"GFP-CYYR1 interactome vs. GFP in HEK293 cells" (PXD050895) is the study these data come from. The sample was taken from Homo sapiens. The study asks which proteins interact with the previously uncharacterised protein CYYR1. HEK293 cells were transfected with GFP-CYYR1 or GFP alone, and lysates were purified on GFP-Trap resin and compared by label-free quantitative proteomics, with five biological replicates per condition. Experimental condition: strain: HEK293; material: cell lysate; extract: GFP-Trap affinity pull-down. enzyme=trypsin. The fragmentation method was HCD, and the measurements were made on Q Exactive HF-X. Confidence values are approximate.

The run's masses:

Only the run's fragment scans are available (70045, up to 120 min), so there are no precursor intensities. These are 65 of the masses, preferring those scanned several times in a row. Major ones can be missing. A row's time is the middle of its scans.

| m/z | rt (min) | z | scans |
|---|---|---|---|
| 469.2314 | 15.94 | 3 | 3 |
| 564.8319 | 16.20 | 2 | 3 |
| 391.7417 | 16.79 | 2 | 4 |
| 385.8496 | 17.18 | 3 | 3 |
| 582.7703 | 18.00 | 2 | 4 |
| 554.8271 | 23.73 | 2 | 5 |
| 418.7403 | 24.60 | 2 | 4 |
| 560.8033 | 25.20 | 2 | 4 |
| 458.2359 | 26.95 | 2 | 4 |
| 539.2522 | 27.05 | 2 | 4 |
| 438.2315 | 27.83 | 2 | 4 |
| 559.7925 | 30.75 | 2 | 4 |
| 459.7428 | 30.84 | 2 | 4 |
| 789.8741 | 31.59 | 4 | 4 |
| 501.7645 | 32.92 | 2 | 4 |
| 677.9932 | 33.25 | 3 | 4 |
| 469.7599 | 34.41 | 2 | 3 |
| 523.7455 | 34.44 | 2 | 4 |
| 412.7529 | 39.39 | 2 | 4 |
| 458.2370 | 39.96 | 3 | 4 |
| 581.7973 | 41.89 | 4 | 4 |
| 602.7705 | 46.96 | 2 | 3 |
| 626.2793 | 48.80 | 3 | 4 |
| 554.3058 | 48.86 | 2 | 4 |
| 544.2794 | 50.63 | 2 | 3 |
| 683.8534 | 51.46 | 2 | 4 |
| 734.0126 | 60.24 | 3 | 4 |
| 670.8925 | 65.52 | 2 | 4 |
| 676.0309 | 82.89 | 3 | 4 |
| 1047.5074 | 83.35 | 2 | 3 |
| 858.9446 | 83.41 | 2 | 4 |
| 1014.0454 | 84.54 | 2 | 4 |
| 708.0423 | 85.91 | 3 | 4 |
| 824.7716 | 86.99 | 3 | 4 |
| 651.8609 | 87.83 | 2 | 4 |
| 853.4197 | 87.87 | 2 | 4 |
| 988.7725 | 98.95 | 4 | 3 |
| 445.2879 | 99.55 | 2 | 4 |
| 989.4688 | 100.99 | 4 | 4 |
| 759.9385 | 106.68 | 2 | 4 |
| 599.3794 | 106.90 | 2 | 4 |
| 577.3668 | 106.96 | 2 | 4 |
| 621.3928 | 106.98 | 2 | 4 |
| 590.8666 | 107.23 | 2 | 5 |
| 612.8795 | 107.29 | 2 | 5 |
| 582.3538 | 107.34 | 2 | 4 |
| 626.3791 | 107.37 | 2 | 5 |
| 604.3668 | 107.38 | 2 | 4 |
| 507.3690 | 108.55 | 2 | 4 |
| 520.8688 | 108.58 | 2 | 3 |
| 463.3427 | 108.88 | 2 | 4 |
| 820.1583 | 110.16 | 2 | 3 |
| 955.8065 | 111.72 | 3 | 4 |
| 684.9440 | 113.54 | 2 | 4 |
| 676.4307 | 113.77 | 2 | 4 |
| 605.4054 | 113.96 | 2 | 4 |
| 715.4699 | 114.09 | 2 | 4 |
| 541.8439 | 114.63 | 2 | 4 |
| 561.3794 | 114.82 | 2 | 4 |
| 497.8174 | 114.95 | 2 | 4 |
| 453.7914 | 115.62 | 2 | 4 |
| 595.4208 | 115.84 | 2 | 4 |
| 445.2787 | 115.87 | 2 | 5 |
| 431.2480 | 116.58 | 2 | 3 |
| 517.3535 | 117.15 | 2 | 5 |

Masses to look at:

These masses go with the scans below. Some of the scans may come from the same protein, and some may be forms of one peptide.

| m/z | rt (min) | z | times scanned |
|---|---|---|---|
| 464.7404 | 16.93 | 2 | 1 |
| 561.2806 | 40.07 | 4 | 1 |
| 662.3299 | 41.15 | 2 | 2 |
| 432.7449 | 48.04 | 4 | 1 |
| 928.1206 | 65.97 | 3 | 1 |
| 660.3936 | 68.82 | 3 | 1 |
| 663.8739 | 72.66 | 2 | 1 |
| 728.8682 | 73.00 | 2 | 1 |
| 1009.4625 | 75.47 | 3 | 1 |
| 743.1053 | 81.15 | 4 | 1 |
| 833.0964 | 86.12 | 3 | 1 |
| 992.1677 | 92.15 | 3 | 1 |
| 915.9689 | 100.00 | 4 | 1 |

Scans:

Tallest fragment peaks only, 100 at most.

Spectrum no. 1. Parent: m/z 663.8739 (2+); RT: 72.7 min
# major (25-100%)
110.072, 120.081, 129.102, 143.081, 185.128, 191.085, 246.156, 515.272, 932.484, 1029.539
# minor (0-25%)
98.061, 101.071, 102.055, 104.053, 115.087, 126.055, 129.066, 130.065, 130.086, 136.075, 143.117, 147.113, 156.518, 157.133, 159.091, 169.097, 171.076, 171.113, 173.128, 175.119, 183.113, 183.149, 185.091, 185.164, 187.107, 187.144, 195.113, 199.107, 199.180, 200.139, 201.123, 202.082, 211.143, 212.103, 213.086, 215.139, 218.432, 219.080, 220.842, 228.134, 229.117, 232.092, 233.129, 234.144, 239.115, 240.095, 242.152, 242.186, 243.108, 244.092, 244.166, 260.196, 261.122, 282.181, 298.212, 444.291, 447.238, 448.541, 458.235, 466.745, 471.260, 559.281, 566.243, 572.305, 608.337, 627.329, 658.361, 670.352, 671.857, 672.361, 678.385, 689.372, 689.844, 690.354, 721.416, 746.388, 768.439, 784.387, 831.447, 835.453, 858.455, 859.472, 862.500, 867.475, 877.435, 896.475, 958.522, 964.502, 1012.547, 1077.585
Suggested sequence: LALPPYLTPDAR
Probability: 99%
Source protein: Ribosomal protein S6 kinase beta-2 (RPS6KB2, Q9UBS0)
Peak labels: y9++ at 515.272, y2 at 246.156, y9 at 1029.539, y8 at 932.484, b2 at 185.128, Imm-Y at 136.075, y8++ at 466.745, y1 at 175.119, y6 at 672.361, y5 at 559.281, a2 at 157.133, y4 at 458.235, b3 at 298.212, int(ALP) at 282.181, int(LPPY) at 471.260, int(PPYLT) at 572.305

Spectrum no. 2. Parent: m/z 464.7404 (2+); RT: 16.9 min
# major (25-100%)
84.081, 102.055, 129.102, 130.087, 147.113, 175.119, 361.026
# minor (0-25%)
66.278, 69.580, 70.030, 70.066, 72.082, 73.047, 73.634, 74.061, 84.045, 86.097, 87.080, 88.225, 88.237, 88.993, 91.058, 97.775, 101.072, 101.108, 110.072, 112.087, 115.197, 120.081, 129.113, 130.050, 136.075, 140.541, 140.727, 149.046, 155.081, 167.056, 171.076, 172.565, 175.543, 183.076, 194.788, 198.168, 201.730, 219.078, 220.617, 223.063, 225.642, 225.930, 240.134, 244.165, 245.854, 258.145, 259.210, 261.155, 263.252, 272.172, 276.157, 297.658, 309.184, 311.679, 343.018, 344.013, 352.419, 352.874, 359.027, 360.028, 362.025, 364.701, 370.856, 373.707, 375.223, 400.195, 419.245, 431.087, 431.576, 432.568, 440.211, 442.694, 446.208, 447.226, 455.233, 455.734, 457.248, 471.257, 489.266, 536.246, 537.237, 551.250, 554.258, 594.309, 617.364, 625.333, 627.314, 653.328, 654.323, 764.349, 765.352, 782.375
Suggested sequence: (-17.03)-QAEKNVEK
Probability: 99%
Source protein: Large ribosomal subunit protein uL13 (RPL13A, P40429)
Peak labels: y1-H2O at 129.102, y1 at 147.113, Imm-K-NH3 at 84.081, y1-NH3 at 130.087, Imm-E at 102.055, y2-H2O at 258.145, y2 at 276.157, b6 at 653.328, y4 at 489.266, Imm-V at 72.082, precursor-H2O++ at 455.734, a2 at 155.081, b5 at 554.258, y5 at 617.364, y5++ at 309.184, b2 at 183.076, a1 at 84.045, Imm-K at 101.108, b4 at 440.211, y6-H2O++ at 364.701, y3 at 375.223, b5-H2O at 536.246, a6 at 625.333, b7-NH3 at 765.352, Imm-Q at 101.072, b5-NH3 at 537.237, y6++ at 373.707, y4-H2O at 471.257, b7 at 782.375, b7-H2O at 764.349

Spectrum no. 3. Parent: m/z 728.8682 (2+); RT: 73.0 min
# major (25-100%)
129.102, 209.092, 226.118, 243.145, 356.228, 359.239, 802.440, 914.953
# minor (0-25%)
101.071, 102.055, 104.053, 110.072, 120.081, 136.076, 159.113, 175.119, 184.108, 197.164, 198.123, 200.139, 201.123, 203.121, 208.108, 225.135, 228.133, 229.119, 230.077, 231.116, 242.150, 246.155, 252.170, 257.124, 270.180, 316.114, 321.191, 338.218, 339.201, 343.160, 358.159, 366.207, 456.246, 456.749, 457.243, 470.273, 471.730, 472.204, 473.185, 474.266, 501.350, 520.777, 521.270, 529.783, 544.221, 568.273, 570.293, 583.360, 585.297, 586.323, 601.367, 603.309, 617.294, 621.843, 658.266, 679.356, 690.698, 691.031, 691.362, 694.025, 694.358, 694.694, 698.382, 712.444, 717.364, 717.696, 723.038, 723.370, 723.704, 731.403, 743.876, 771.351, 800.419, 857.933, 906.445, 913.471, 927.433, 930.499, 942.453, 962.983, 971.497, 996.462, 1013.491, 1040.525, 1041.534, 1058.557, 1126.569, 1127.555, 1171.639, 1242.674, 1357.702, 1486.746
Suggested sequence: MVVSIGWNPYYK
Probability: 90%
Source protein: Riboflavin kinase (RFK, Q969G6)
Peak labels: y1-H2O at 129.102, a2 at 203.121, b2 at 231.116, Imm-Y at 136.076, y4 at 570.293, y7 at 927.433, y9 at 1127.555, y8 at 1040.525, Imm-M at 104.053
Probably co-isolated: NKLNDLEDALQQAKEDLAR/3 at m/z 728.71, with y1 at 175.119, b2 at 243.145, y2 at 246.155, b3 at 356.228, y3 at 359.239, b4 at 470.273, y4 at 474.266, b5 at 585.297, y5 at 603.309, b6 at 698.382, y6 at 731.403, y7 at 802.440, y8 at 930.499, b8 at 942.453, b9 at 1013.491, y9 at 1058.557, b10 at 1126.569, y10 at 1171.639, y11 at 1242.674, y12 at 1357.702, y13 at 1486.746

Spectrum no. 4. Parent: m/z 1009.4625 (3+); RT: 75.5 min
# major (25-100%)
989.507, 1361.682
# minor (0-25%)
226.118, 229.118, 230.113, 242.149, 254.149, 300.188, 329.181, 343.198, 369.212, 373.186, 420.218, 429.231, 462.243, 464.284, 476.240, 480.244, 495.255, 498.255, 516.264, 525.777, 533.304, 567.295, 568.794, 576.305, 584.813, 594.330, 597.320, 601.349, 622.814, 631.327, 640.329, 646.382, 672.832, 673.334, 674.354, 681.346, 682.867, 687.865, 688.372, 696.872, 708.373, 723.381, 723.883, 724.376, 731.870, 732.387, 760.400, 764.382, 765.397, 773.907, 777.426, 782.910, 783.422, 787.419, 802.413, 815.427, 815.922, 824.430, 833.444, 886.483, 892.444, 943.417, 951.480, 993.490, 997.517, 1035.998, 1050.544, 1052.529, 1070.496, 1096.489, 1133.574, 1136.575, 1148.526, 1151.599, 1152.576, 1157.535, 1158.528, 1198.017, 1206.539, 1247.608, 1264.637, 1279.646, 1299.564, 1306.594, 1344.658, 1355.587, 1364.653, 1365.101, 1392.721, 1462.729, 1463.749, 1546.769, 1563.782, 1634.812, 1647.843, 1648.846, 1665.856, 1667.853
Suggested sequence: SLVESVSSS(+79.97)PNKESNEEEQVWHFLGK
Probability: 40%
Runners-up: SLVESVSSSPNKES(+79.97)NEEEQVWHFLGK - 35%
The site of the modification is ambiguous.
Source protein: Inorganic pyrophosphatase 2, mitochondrial (PPA2, Q9H2U2), if the peptide is right
Peak labels for the first candidate: y24-H3PO4++ at 1364.653, y6 at 787.419, b3 at 300.188, y4 at 464.284, y17++ at 1035.998, y5 at 601.349, y8-NH3 at 997.517, y20++ at 1206.539, b23-H3PO4++ at 1306.594, b5-H2O at 498.255, b23++ at 1355.587, b4 at 429.231, b5 at 516.264, y18-H3PO4++ at 1070.496, y22++ at 1299.564, b15-H3PO4++ at 764.382, b6-H2O at 597.320, y20-NH3++ at 1198.017, y20-H3PO4++ at 1157.535, y7 at 886.483

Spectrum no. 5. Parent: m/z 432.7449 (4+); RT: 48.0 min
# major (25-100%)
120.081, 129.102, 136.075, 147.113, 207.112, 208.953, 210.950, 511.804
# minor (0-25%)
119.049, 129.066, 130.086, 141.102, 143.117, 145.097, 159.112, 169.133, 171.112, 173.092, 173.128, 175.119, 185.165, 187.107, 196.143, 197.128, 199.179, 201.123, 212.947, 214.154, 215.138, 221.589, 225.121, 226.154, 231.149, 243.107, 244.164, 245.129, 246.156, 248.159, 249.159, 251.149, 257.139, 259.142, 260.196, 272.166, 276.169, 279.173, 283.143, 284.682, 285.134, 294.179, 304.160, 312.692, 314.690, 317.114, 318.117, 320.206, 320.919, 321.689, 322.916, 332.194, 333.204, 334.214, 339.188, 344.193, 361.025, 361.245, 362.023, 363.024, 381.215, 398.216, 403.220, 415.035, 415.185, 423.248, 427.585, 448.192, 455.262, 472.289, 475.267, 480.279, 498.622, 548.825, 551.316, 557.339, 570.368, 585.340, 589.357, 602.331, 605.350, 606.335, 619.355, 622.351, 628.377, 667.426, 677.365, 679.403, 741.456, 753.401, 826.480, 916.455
Suggested sequence: AYFHLLNQIAPKGQK
Probability: 99%
Source protein: Plastin-3 (PLS3, P13797)
Peak labels: y1-H2O at 129.102, Imm-Y at 136.075, Imm-F at 120.081, a2 at 207.112, y1 at 147.113, y5 at 557.339, y1-NH3 at 130.086, y6 at 628.377, y3 at 332.194, y7 at 741.456, int(FHL) at 398.216, y5++ at 279.173, y10++ at 548.825, y13+++ at 498.622, y6++ at 314.690
Probably co-isolated: KFPVFKAVSFK/3 at m/z 433.26, with b2 at 276.169, y2 at 294.179, y3 at 381.215, b4 at 472.289, y4 at 480.279, y5 at 551.316, b5 at 619.355, y7 at 826.480

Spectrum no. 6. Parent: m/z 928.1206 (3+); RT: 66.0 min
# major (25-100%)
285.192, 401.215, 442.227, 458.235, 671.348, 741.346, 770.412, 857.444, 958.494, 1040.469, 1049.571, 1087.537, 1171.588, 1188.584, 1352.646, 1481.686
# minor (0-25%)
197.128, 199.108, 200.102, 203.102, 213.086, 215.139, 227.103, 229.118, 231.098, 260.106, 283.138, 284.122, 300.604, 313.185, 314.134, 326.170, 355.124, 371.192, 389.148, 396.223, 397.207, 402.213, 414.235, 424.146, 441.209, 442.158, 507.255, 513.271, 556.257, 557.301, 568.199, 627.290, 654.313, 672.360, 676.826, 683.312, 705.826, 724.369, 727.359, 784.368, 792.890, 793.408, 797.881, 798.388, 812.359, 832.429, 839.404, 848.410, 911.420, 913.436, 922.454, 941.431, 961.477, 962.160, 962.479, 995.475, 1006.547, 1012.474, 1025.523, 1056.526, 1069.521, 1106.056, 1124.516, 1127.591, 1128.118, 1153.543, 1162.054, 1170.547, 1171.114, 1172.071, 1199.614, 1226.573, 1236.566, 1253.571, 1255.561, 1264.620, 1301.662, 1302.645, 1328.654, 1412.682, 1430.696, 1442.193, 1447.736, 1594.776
Suggested sequence: AAGLEPVGHYEEVELTETSVNVGPER
Probability: 99%
Source protein: Ribosomal protein S6 kinase beta-2 (RPS6KB2, Q9UBS0)
Peak labels: y4 at 458.235, y9 at 958.494, y8 at 857.444, y6 at 671.348, y11 at 1188.584, y10 at 1087.537, y7 at 770.412, b14 at 1481.686, y3 at 401.215, b5 at 442.227, b14++ at 741.346, a4 at 285.192, b13 at 1352.646, b3 at 200.102, y5 at 557.301, b12 at 1253.571, y12 at 1301.662, b15 at 1594.776, int(TE) at 231.098, b4 at 313.185, a5 at 414.235, b13++ at 676.826, b12++ at 627.290, int(PV) at 197.128, int(PVGHYE) at 683.312, int(EPV) at 326.170, y13 at 1430.696, b16-H2O++ at 839.404, int(TE-H2O) at 213.086, int(TE-CO) at 203.102, int(AGLE) at 371.192, b16++ at 848.410, y6-NH3 at 654.313, b11 at 1124.516, int(EP) at 227.103, int(EV) at 229.118, y21-H2O++ at 1162.054, y10-H2O at 1069.521, int(GLEP) at 397.207, y13-H2O at 1412.682, b15++ isotope at 798.388, y4-NH3 at 441.209, b15++ at 797.881, int(EP-CO) at 199.108, int(LT) at 215.139, b9 at 832.429, int(GPE) at 284.122, precursor-NH3+++ at 922.454, y22-H2O++ at 1226.573, b10 at 995.475

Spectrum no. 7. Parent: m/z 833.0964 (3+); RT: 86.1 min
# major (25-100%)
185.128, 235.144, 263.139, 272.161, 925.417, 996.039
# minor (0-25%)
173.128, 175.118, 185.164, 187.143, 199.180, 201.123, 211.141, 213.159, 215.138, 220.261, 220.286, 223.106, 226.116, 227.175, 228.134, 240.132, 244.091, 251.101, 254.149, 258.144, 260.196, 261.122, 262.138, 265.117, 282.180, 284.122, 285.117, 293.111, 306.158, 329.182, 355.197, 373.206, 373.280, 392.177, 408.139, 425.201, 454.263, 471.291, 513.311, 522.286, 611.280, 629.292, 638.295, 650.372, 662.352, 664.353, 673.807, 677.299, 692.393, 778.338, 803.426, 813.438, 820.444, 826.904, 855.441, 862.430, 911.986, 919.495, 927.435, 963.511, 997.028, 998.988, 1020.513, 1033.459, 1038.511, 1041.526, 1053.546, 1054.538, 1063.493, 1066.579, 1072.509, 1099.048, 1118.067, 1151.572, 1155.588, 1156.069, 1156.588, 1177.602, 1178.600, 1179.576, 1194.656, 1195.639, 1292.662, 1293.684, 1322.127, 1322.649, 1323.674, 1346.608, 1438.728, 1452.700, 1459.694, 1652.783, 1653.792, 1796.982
Suggested sequence: VYEDPALSAIFLHNNYNYILK
Probability: 99%
Source protein: Exocyst complex component 7 (EXOC7, Q9UPT5)
Peak labels: a2 at 235.144, b2 at 263.139, y17++ at 996.039, y9 at 1178.600, int(YED) at 408.139, y2 at 260.196, y11 at 1438.728, y5 at 650.372, y14++ at 855.441, y3++ at 187.143, y19++ at 1118.067, y18++ at 1053.546, int(PAL) at 282.180, y8 at 1041.526, int(DPA) at 284.122, y15++ at 911.986, y6 at 813.438, y13-NH3++ at 803.426, y3 at 373.280, b3 at 392.177

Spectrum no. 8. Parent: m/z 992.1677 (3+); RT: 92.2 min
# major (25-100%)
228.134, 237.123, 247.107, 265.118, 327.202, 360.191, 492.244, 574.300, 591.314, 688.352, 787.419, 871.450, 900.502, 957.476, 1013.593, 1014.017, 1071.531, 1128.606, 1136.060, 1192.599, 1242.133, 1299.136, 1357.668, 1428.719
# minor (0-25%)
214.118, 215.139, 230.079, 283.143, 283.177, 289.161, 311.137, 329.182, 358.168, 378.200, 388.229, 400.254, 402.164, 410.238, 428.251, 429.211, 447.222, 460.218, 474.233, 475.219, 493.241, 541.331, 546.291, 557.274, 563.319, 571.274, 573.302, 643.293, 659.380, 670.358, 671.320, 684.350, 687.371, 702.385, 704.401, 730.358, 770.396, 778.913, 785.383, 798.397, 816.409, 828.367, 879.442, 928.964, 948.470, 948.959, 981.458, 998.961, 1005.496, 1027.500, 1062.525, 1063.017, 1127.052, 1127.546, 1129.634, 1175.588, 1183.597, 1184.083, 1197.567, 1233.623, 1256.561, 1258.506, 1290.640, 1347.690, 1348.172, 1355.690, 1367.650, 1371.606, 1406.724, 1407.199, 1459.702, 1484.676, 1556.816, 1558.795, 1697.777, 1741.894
Suggested sequence: YTLNVLEDLGDGQKANDDIIVNWVNR
Probability: 99%
Source protein: Plastin-3 (PLS3, P13797)
Peak labels: y21++ at 1192.599, y6 at 787.419, y5 at 688.352, y7 at 900.502, b2 at 265.118, a2 at 237.123, y20++ at 1136.060, b2-H2O at 247.107, b5 at 591.314, y17++ at 957.476, y12 at 1428.719, y18++ at 1014.017, b3-H2O at 360.191, y19++ at 1071.531, b4 at 492.244, int(LN) at 228.134, y23++ at 1299.136, y9 at 1128.606, y22++ at 1242.133, y8 at 1013.593, y15++ at 871.450, int(LNV) at 327.202, y20-NH3++ at 1127.546, y3 at 388.229, y2 at 289.161, y24++ at 1355.690, int(TLN) at 329.182, y21-NH3++ at 1184.083, a5 at 563.319, b4-NH3 at 475.219, int(TLNV) at 428.251, int(NV) at 214.118, y13++ at 778.913, b5-H2O at 573.302, y15 at 1741.894, y13 at 1556.816, y20-H2O++ at 1127.052, b8 at 948.470, y16++ at 928.964, b6 at 704.401, y19-NH3++ at 1063.017, int(TL) at 215.139, b6-NH3 at 687.371, y5-NH3 at 671.320, y21-H2O++ at 1183.597, b7-NH3 at 816.409, y17-NH3++ at 948.959, y18-NH3++ at 1005.496, b3 at 378.200, b18++ at 981.458, b4-H2O at 474.233, y19-H2O++ at 1062.525, y6-NH3 at 770.396, int(DGQK) at 429.211

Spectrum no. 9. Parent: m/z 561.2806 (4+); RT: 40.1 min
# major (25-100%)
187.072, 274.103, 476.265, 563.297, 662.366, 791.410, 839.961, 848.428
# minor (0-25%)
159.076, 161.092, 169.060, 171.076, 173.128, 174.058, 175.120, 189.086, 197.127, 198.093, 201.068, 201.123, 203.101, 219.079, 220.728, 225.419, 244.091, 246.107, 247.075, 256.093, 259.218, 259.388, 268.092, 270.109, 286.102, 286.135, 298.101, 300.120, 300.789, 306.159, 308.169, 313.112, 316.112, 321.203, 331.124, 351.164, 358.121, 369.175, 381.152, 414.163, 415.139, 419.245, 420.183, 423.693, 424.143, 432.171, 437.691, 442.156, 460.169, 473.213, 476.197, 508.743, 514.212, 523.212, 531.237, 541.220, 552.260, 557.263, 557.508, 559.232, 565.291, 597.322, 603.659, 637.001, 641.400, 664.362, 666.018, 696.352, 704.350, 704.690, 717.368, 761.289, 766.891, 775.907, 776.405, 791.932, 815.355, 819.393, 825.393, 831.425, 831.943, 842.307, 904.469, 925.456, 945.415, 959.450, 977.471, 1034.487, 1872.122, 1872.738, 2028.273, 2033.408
Suggested sequence: no peptide assigned
Several fragments fit a peptide of similar m/z: SGEGEVSGLMR/2 at m/z 561.27, with y1 at 175.120, b3 at 274.103, y2 at 306.159, b4 at 331.124, y3 at 419.245, b5 at 460.169, y4 at 476.265, b6 at 559.232, y5 at 563.297, y6 at 662.366, y7 at 791.410, y8 at 848.428, y9 at 977.471, y10 at 1034.487

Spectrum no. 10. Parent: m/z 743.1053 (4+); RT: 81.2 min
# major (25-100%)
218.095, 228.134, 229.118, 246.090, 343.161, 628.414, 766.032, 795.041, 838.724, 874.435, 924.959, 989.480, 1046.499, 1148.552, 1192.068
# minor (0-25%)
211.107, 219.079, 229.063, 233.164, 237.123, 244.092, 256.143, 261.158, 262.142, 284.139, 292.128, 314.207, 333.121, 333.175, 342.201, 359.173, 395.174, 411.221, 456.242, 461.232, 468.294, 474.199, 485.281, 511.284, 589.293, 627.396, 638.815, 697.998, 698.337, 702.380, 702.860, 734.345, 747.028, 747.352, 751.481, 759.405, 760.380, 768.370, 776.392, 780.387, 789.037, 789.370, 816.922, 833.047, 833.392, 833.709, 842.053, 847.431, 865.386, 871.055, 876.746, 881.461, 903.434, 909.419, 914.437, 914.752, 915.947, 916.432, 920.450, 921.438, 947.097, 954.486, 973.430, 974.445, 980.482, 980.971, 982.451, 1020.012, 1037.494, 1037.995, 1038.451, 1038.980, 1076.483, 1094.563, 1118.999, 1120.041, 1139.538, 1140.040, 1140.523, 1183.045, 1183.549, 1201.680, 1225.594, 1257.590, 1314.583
Suggested sequence: IDINMSGFNETDDLKRAESMLQQADK
Probability: 99%
Source protein: Plastin-3 (PLS3, P13797)
Peak labels: b2 at 229.118, y21++ at 1192.068, y18++ at 1046.499, y21+++ at 795.041, y20++ at 1148.552, y16++ at 924.959, int(IN) at 228.134, int(DIN) at 343.161, int(NM) at 246.090, int(NM-CO) at 218.095, y17++ at 989.480, y20+++ at 766.032, y22+++ at 838.724, y15++ at 874.435, y19++ at 1120.041, y8 at 920.450, y14++ at 816.922, y13++ at 759.405, y21-NH3++ at 1183.549, y23+++ at 876.746, y18-NH3++ at 1037.995, y17-H2O++ at 980.482, y18+++ isotope at 698.337, b3 at 342.201, y22++ at 1257.590, y4 at 461.232, y20-NH3++ at 1140.040, y19+++ at 747.028, y5 at 589.293, b16-H2O++ at 916.432, y6 at 702.380, int(DINM) at 474.199, y2 at 262.142, b4 at 456.242, y3 at 333.175, y11++ at 638.815, y21-H2O++ at 1183.045, y17-NH3++ at 980.971, int(NMS) at 333.121, int(NE) at 244.092, y18+++ at 697.998, b24+++ at 903.434, b2-H2O at 211.107, int(INM) at 359.173, y18-H2O++ at 1037.494, y12++ at 702.860, y16-H2O++ at 915.947, int(KRAE) at 485.281, b9-H2O at 974.445, int(MS) at 219.079, int(SGF) at 292.128, y23++ at 1314.583, y24+++ at 914.437, y20-H2O++ at 1139.538, a3 at 314.207

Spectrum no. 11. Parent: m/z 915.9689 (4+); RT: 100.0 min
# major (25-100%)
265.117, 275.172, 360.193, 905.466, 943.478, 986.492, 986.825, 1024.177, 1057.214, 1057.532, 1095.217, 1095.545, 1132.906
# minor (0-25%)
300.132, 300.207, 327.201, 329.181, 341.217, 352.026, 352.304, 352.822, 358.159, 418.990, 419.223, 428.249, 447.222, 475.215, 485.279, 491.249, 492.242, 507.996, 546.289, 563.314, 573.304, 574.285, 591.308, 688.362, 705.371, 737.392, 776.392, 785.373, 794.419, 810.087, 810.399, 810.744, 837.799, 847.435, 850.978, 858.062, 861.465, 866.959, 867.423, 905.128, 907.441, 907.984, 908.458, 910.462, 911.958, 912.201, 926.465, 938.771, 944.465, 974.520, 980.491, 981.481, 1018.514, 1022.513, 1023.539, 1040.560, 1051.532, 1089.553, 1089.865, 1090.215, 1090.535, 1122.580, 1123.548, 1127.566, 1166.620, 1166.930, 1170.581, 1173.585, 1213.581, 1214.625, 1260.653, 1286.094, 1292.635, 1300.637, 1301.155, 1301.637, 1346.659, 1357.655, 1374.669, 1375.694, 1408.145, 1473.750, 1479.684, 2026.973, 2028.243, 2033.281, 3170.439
Against scan 8, this peptide measures about 686.37 Da heavier. Shared peaks include scan 8's b2, b4 and b5. Moved by the same mass, divided by the ion's charge: scan 8's y15++ to 1214.625 (y22++ here), y17++ to 1300.637 (y24++ here).
Suggested sequence: YTLNVLEDLGDGQKANDDIIVNWVNRTLSEAGK
Probability: 99%
Source protein: Plastin-3 (PLS3, P13797)
Peak labels: y28+++ at 1024.177, y30+++ isotope at 1095.545, y27+++ isotope at 986.825, b2 at 265.117, b28+++ at 1057.532, y31+++ at 1132.906, y27+++ at 986.492, y30+++ at 1095.217, b3-H2O at 360.193, y29+++ at 1057.214, y3 at 275.172, y26+++ at 943.478, y22++ at 1214.625, int(LNV) at 327.201, b4 at 492.242, b5-NH3 at 574.285, y24++ at 1300.637, b5 at 591.308, y18++ at 1022.513, y24+++ at 867.423, y25+++ at 905.128, b4-NH3 at 475.215, int(TLN) at 329.181, y12-NH3 at 1357.655, y13 at 1473.750, y11 at 1260.653, y22+++ at 810.087, int(TLNV) at 428.249, b5-H2O at 573.304, y13++ at 737.392, int(LED) at 358.159, y5 at 491.249, y32+++ at 1166.620, y8 at 861.465, y16++ at 907.984, a5 at 563.314, y7 at 705.371, y18-NH3 at 2026.973, int(NRTL) at 485.279, y7-NH3 at 688.362

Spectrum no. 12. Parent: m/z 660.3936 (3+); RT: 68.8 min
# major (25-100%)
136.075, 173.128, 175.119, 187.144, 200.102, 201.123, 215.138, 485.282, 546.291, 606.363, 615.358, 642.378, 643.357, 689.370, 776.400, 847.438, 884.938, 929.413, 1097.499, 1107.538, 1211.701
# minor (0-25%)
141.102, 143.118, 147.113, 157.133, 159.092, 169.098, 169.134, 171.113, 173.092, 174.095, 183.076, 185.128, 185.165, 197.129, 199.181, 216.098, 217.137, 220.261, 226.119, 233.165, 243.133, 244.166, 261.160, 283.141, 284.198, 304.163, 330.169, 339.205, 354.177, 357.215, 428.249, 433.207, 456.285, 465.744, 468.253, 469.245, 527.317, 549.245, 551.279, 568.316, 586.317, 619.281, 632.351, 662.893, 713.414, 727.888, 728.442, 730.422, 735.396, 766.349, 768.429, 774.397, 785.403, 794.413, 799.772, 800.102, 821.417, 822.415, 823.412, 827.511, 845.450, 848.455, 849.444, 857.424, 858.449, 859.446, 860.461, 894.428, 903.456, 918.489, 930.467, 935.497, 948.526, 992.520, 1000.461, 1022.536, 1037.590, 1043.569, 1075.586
Suggested sequence: AQTALAVIPSSIVLPSQKR
Probability: 90%
Source protein: RING finger protein 37 (UBOX5, O94941)
Peak labels: y11 at 1211.701, y11++ at 606.363, y1 at 175.119, y5 at 615.358, b2 at 200.102, b2-NH3 at 183.076, y7 at 827.511, b3-H2O at 283.141, y6 at 728.442, b4-H2O at 354.177, b5-NH3 at 468.253, y12++ at 662.893

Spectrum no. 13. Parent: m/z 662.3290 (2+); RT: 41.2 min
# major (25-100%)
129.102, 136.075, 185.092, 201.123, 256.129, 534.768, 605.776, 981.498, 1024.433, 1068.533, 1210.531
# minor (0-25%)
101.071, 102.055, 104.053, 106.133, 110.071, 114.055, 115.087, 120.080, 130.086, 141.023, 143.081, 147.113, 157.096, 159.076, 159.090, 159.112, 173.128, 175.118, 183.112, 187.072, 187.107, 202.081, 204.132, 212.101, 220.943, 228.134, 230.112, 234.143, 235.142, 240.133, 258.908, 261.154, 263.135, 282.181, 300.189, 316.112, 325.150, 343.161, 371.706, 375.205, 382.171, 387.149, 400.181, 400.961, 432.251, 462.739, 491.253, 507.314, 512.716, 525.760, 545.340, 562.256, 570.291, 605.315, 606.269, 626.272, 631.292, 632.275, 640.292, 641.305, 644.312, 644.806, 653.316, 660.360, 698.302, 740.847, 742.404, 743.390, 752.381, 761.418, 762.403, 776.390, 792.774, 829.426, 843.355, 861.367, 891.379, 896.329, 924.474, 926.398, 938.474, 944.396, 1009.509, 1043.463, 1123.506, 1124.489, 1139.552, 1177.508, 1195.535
Suggested sequence: (+42.01)-AAASGYTDLREK
Probability: 99%
Source protein: RNA demethylase ALKBH5 (ALKBH5, Q6P6C2)
Peak labels: b2 at 185.092, b3 at 256.129, y9 at 1068.533, y1-H2O at 129.102, y8 at 981.498, y9++ at 534.768, Imm-Y at 136.075, y4 at 545.340, y6 at 761.418, y1 at 147.113, b5-H2O at 382.171, y10++ at 570.291, int(AS) at 159.076, precursor-H2O++ at 653.316, y7 at 924.474, b4 at 343.161, a3 at 228.134, y1-NH3 at 130.086, y10 at 1139.552, y5 at 660.360, int(AA) at 143.081, Imm-E at 102.055, a2 at 157.096, y8++ at 491.253, int(AAS) at 230.112, y9-H2O++ at 525.760, y7++ at 462.739, int(AA-CO) at 115.087, y3 at 432.251, b1 at 114.055, b4-H2O at 325.150, b5 at 400.181, int(AAS-H2O) at 212.101

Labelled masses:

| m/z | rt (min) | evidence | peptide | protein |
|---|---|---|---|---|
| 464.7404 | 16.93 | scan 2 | (-17.03)-QAEKNVEK | RPL13A |
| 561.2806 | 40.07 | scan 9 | not assigned | - |
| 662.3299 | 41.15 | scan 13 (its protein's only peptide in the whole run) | (+42.01)-AAASGYTDLREK | ALKBH5 (rests on one peptide) |
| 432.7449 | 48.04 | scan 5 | AYFHLLNQIAPKGQK | PLS3 |
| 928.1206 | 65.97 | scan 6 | AAGLEPVGHYEEVELTETSVNVGPER | RPS6KB2 |
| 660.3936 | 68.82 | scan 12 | AQTALAVIPSSIVLPSQKR | UBOX5 |
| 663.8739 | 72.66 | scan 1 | LALPPYLTPDAR | RPS6KB2 |
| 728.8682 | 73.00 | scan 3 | MVVSIGWNPYYK | RFK |
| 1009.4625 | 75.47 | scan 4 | SLVESVSSS(+79.97)PNKESNEEEQVWHFLGK (only a guess) | PPA2, if the peptide is right |
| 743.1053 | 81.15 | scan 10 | IDINMSGFNETDDLKRAESMLQQADK | PLS3 |
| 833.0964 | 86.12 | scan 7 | VYEDPALSAIFLHNNYNYILK | EXOC7 |
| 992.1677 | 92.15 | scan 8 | YTLNVLEDLGDGQKANDDIIVNWVNR | PLS3 |
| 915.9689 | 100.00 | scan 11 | YTLNVLEDLGDGQKANDDIIVNWVNRTLSEAGK | PLS3 |

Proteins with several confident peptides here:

- Scans 1 and 6: 2 peptides of Ribosomal protein S6 kinase beta-2 (RPS6KB2, Q9UBS0). These scans cover residues 36-61 and 286-297 of its 482 residues.
- Scans 5, 8, 10 and 11: 4 peptides of Plastin-3 (PLS3, P13797). These scans cover residues 301-315, 321-346 and 505-537 of its 630 residues.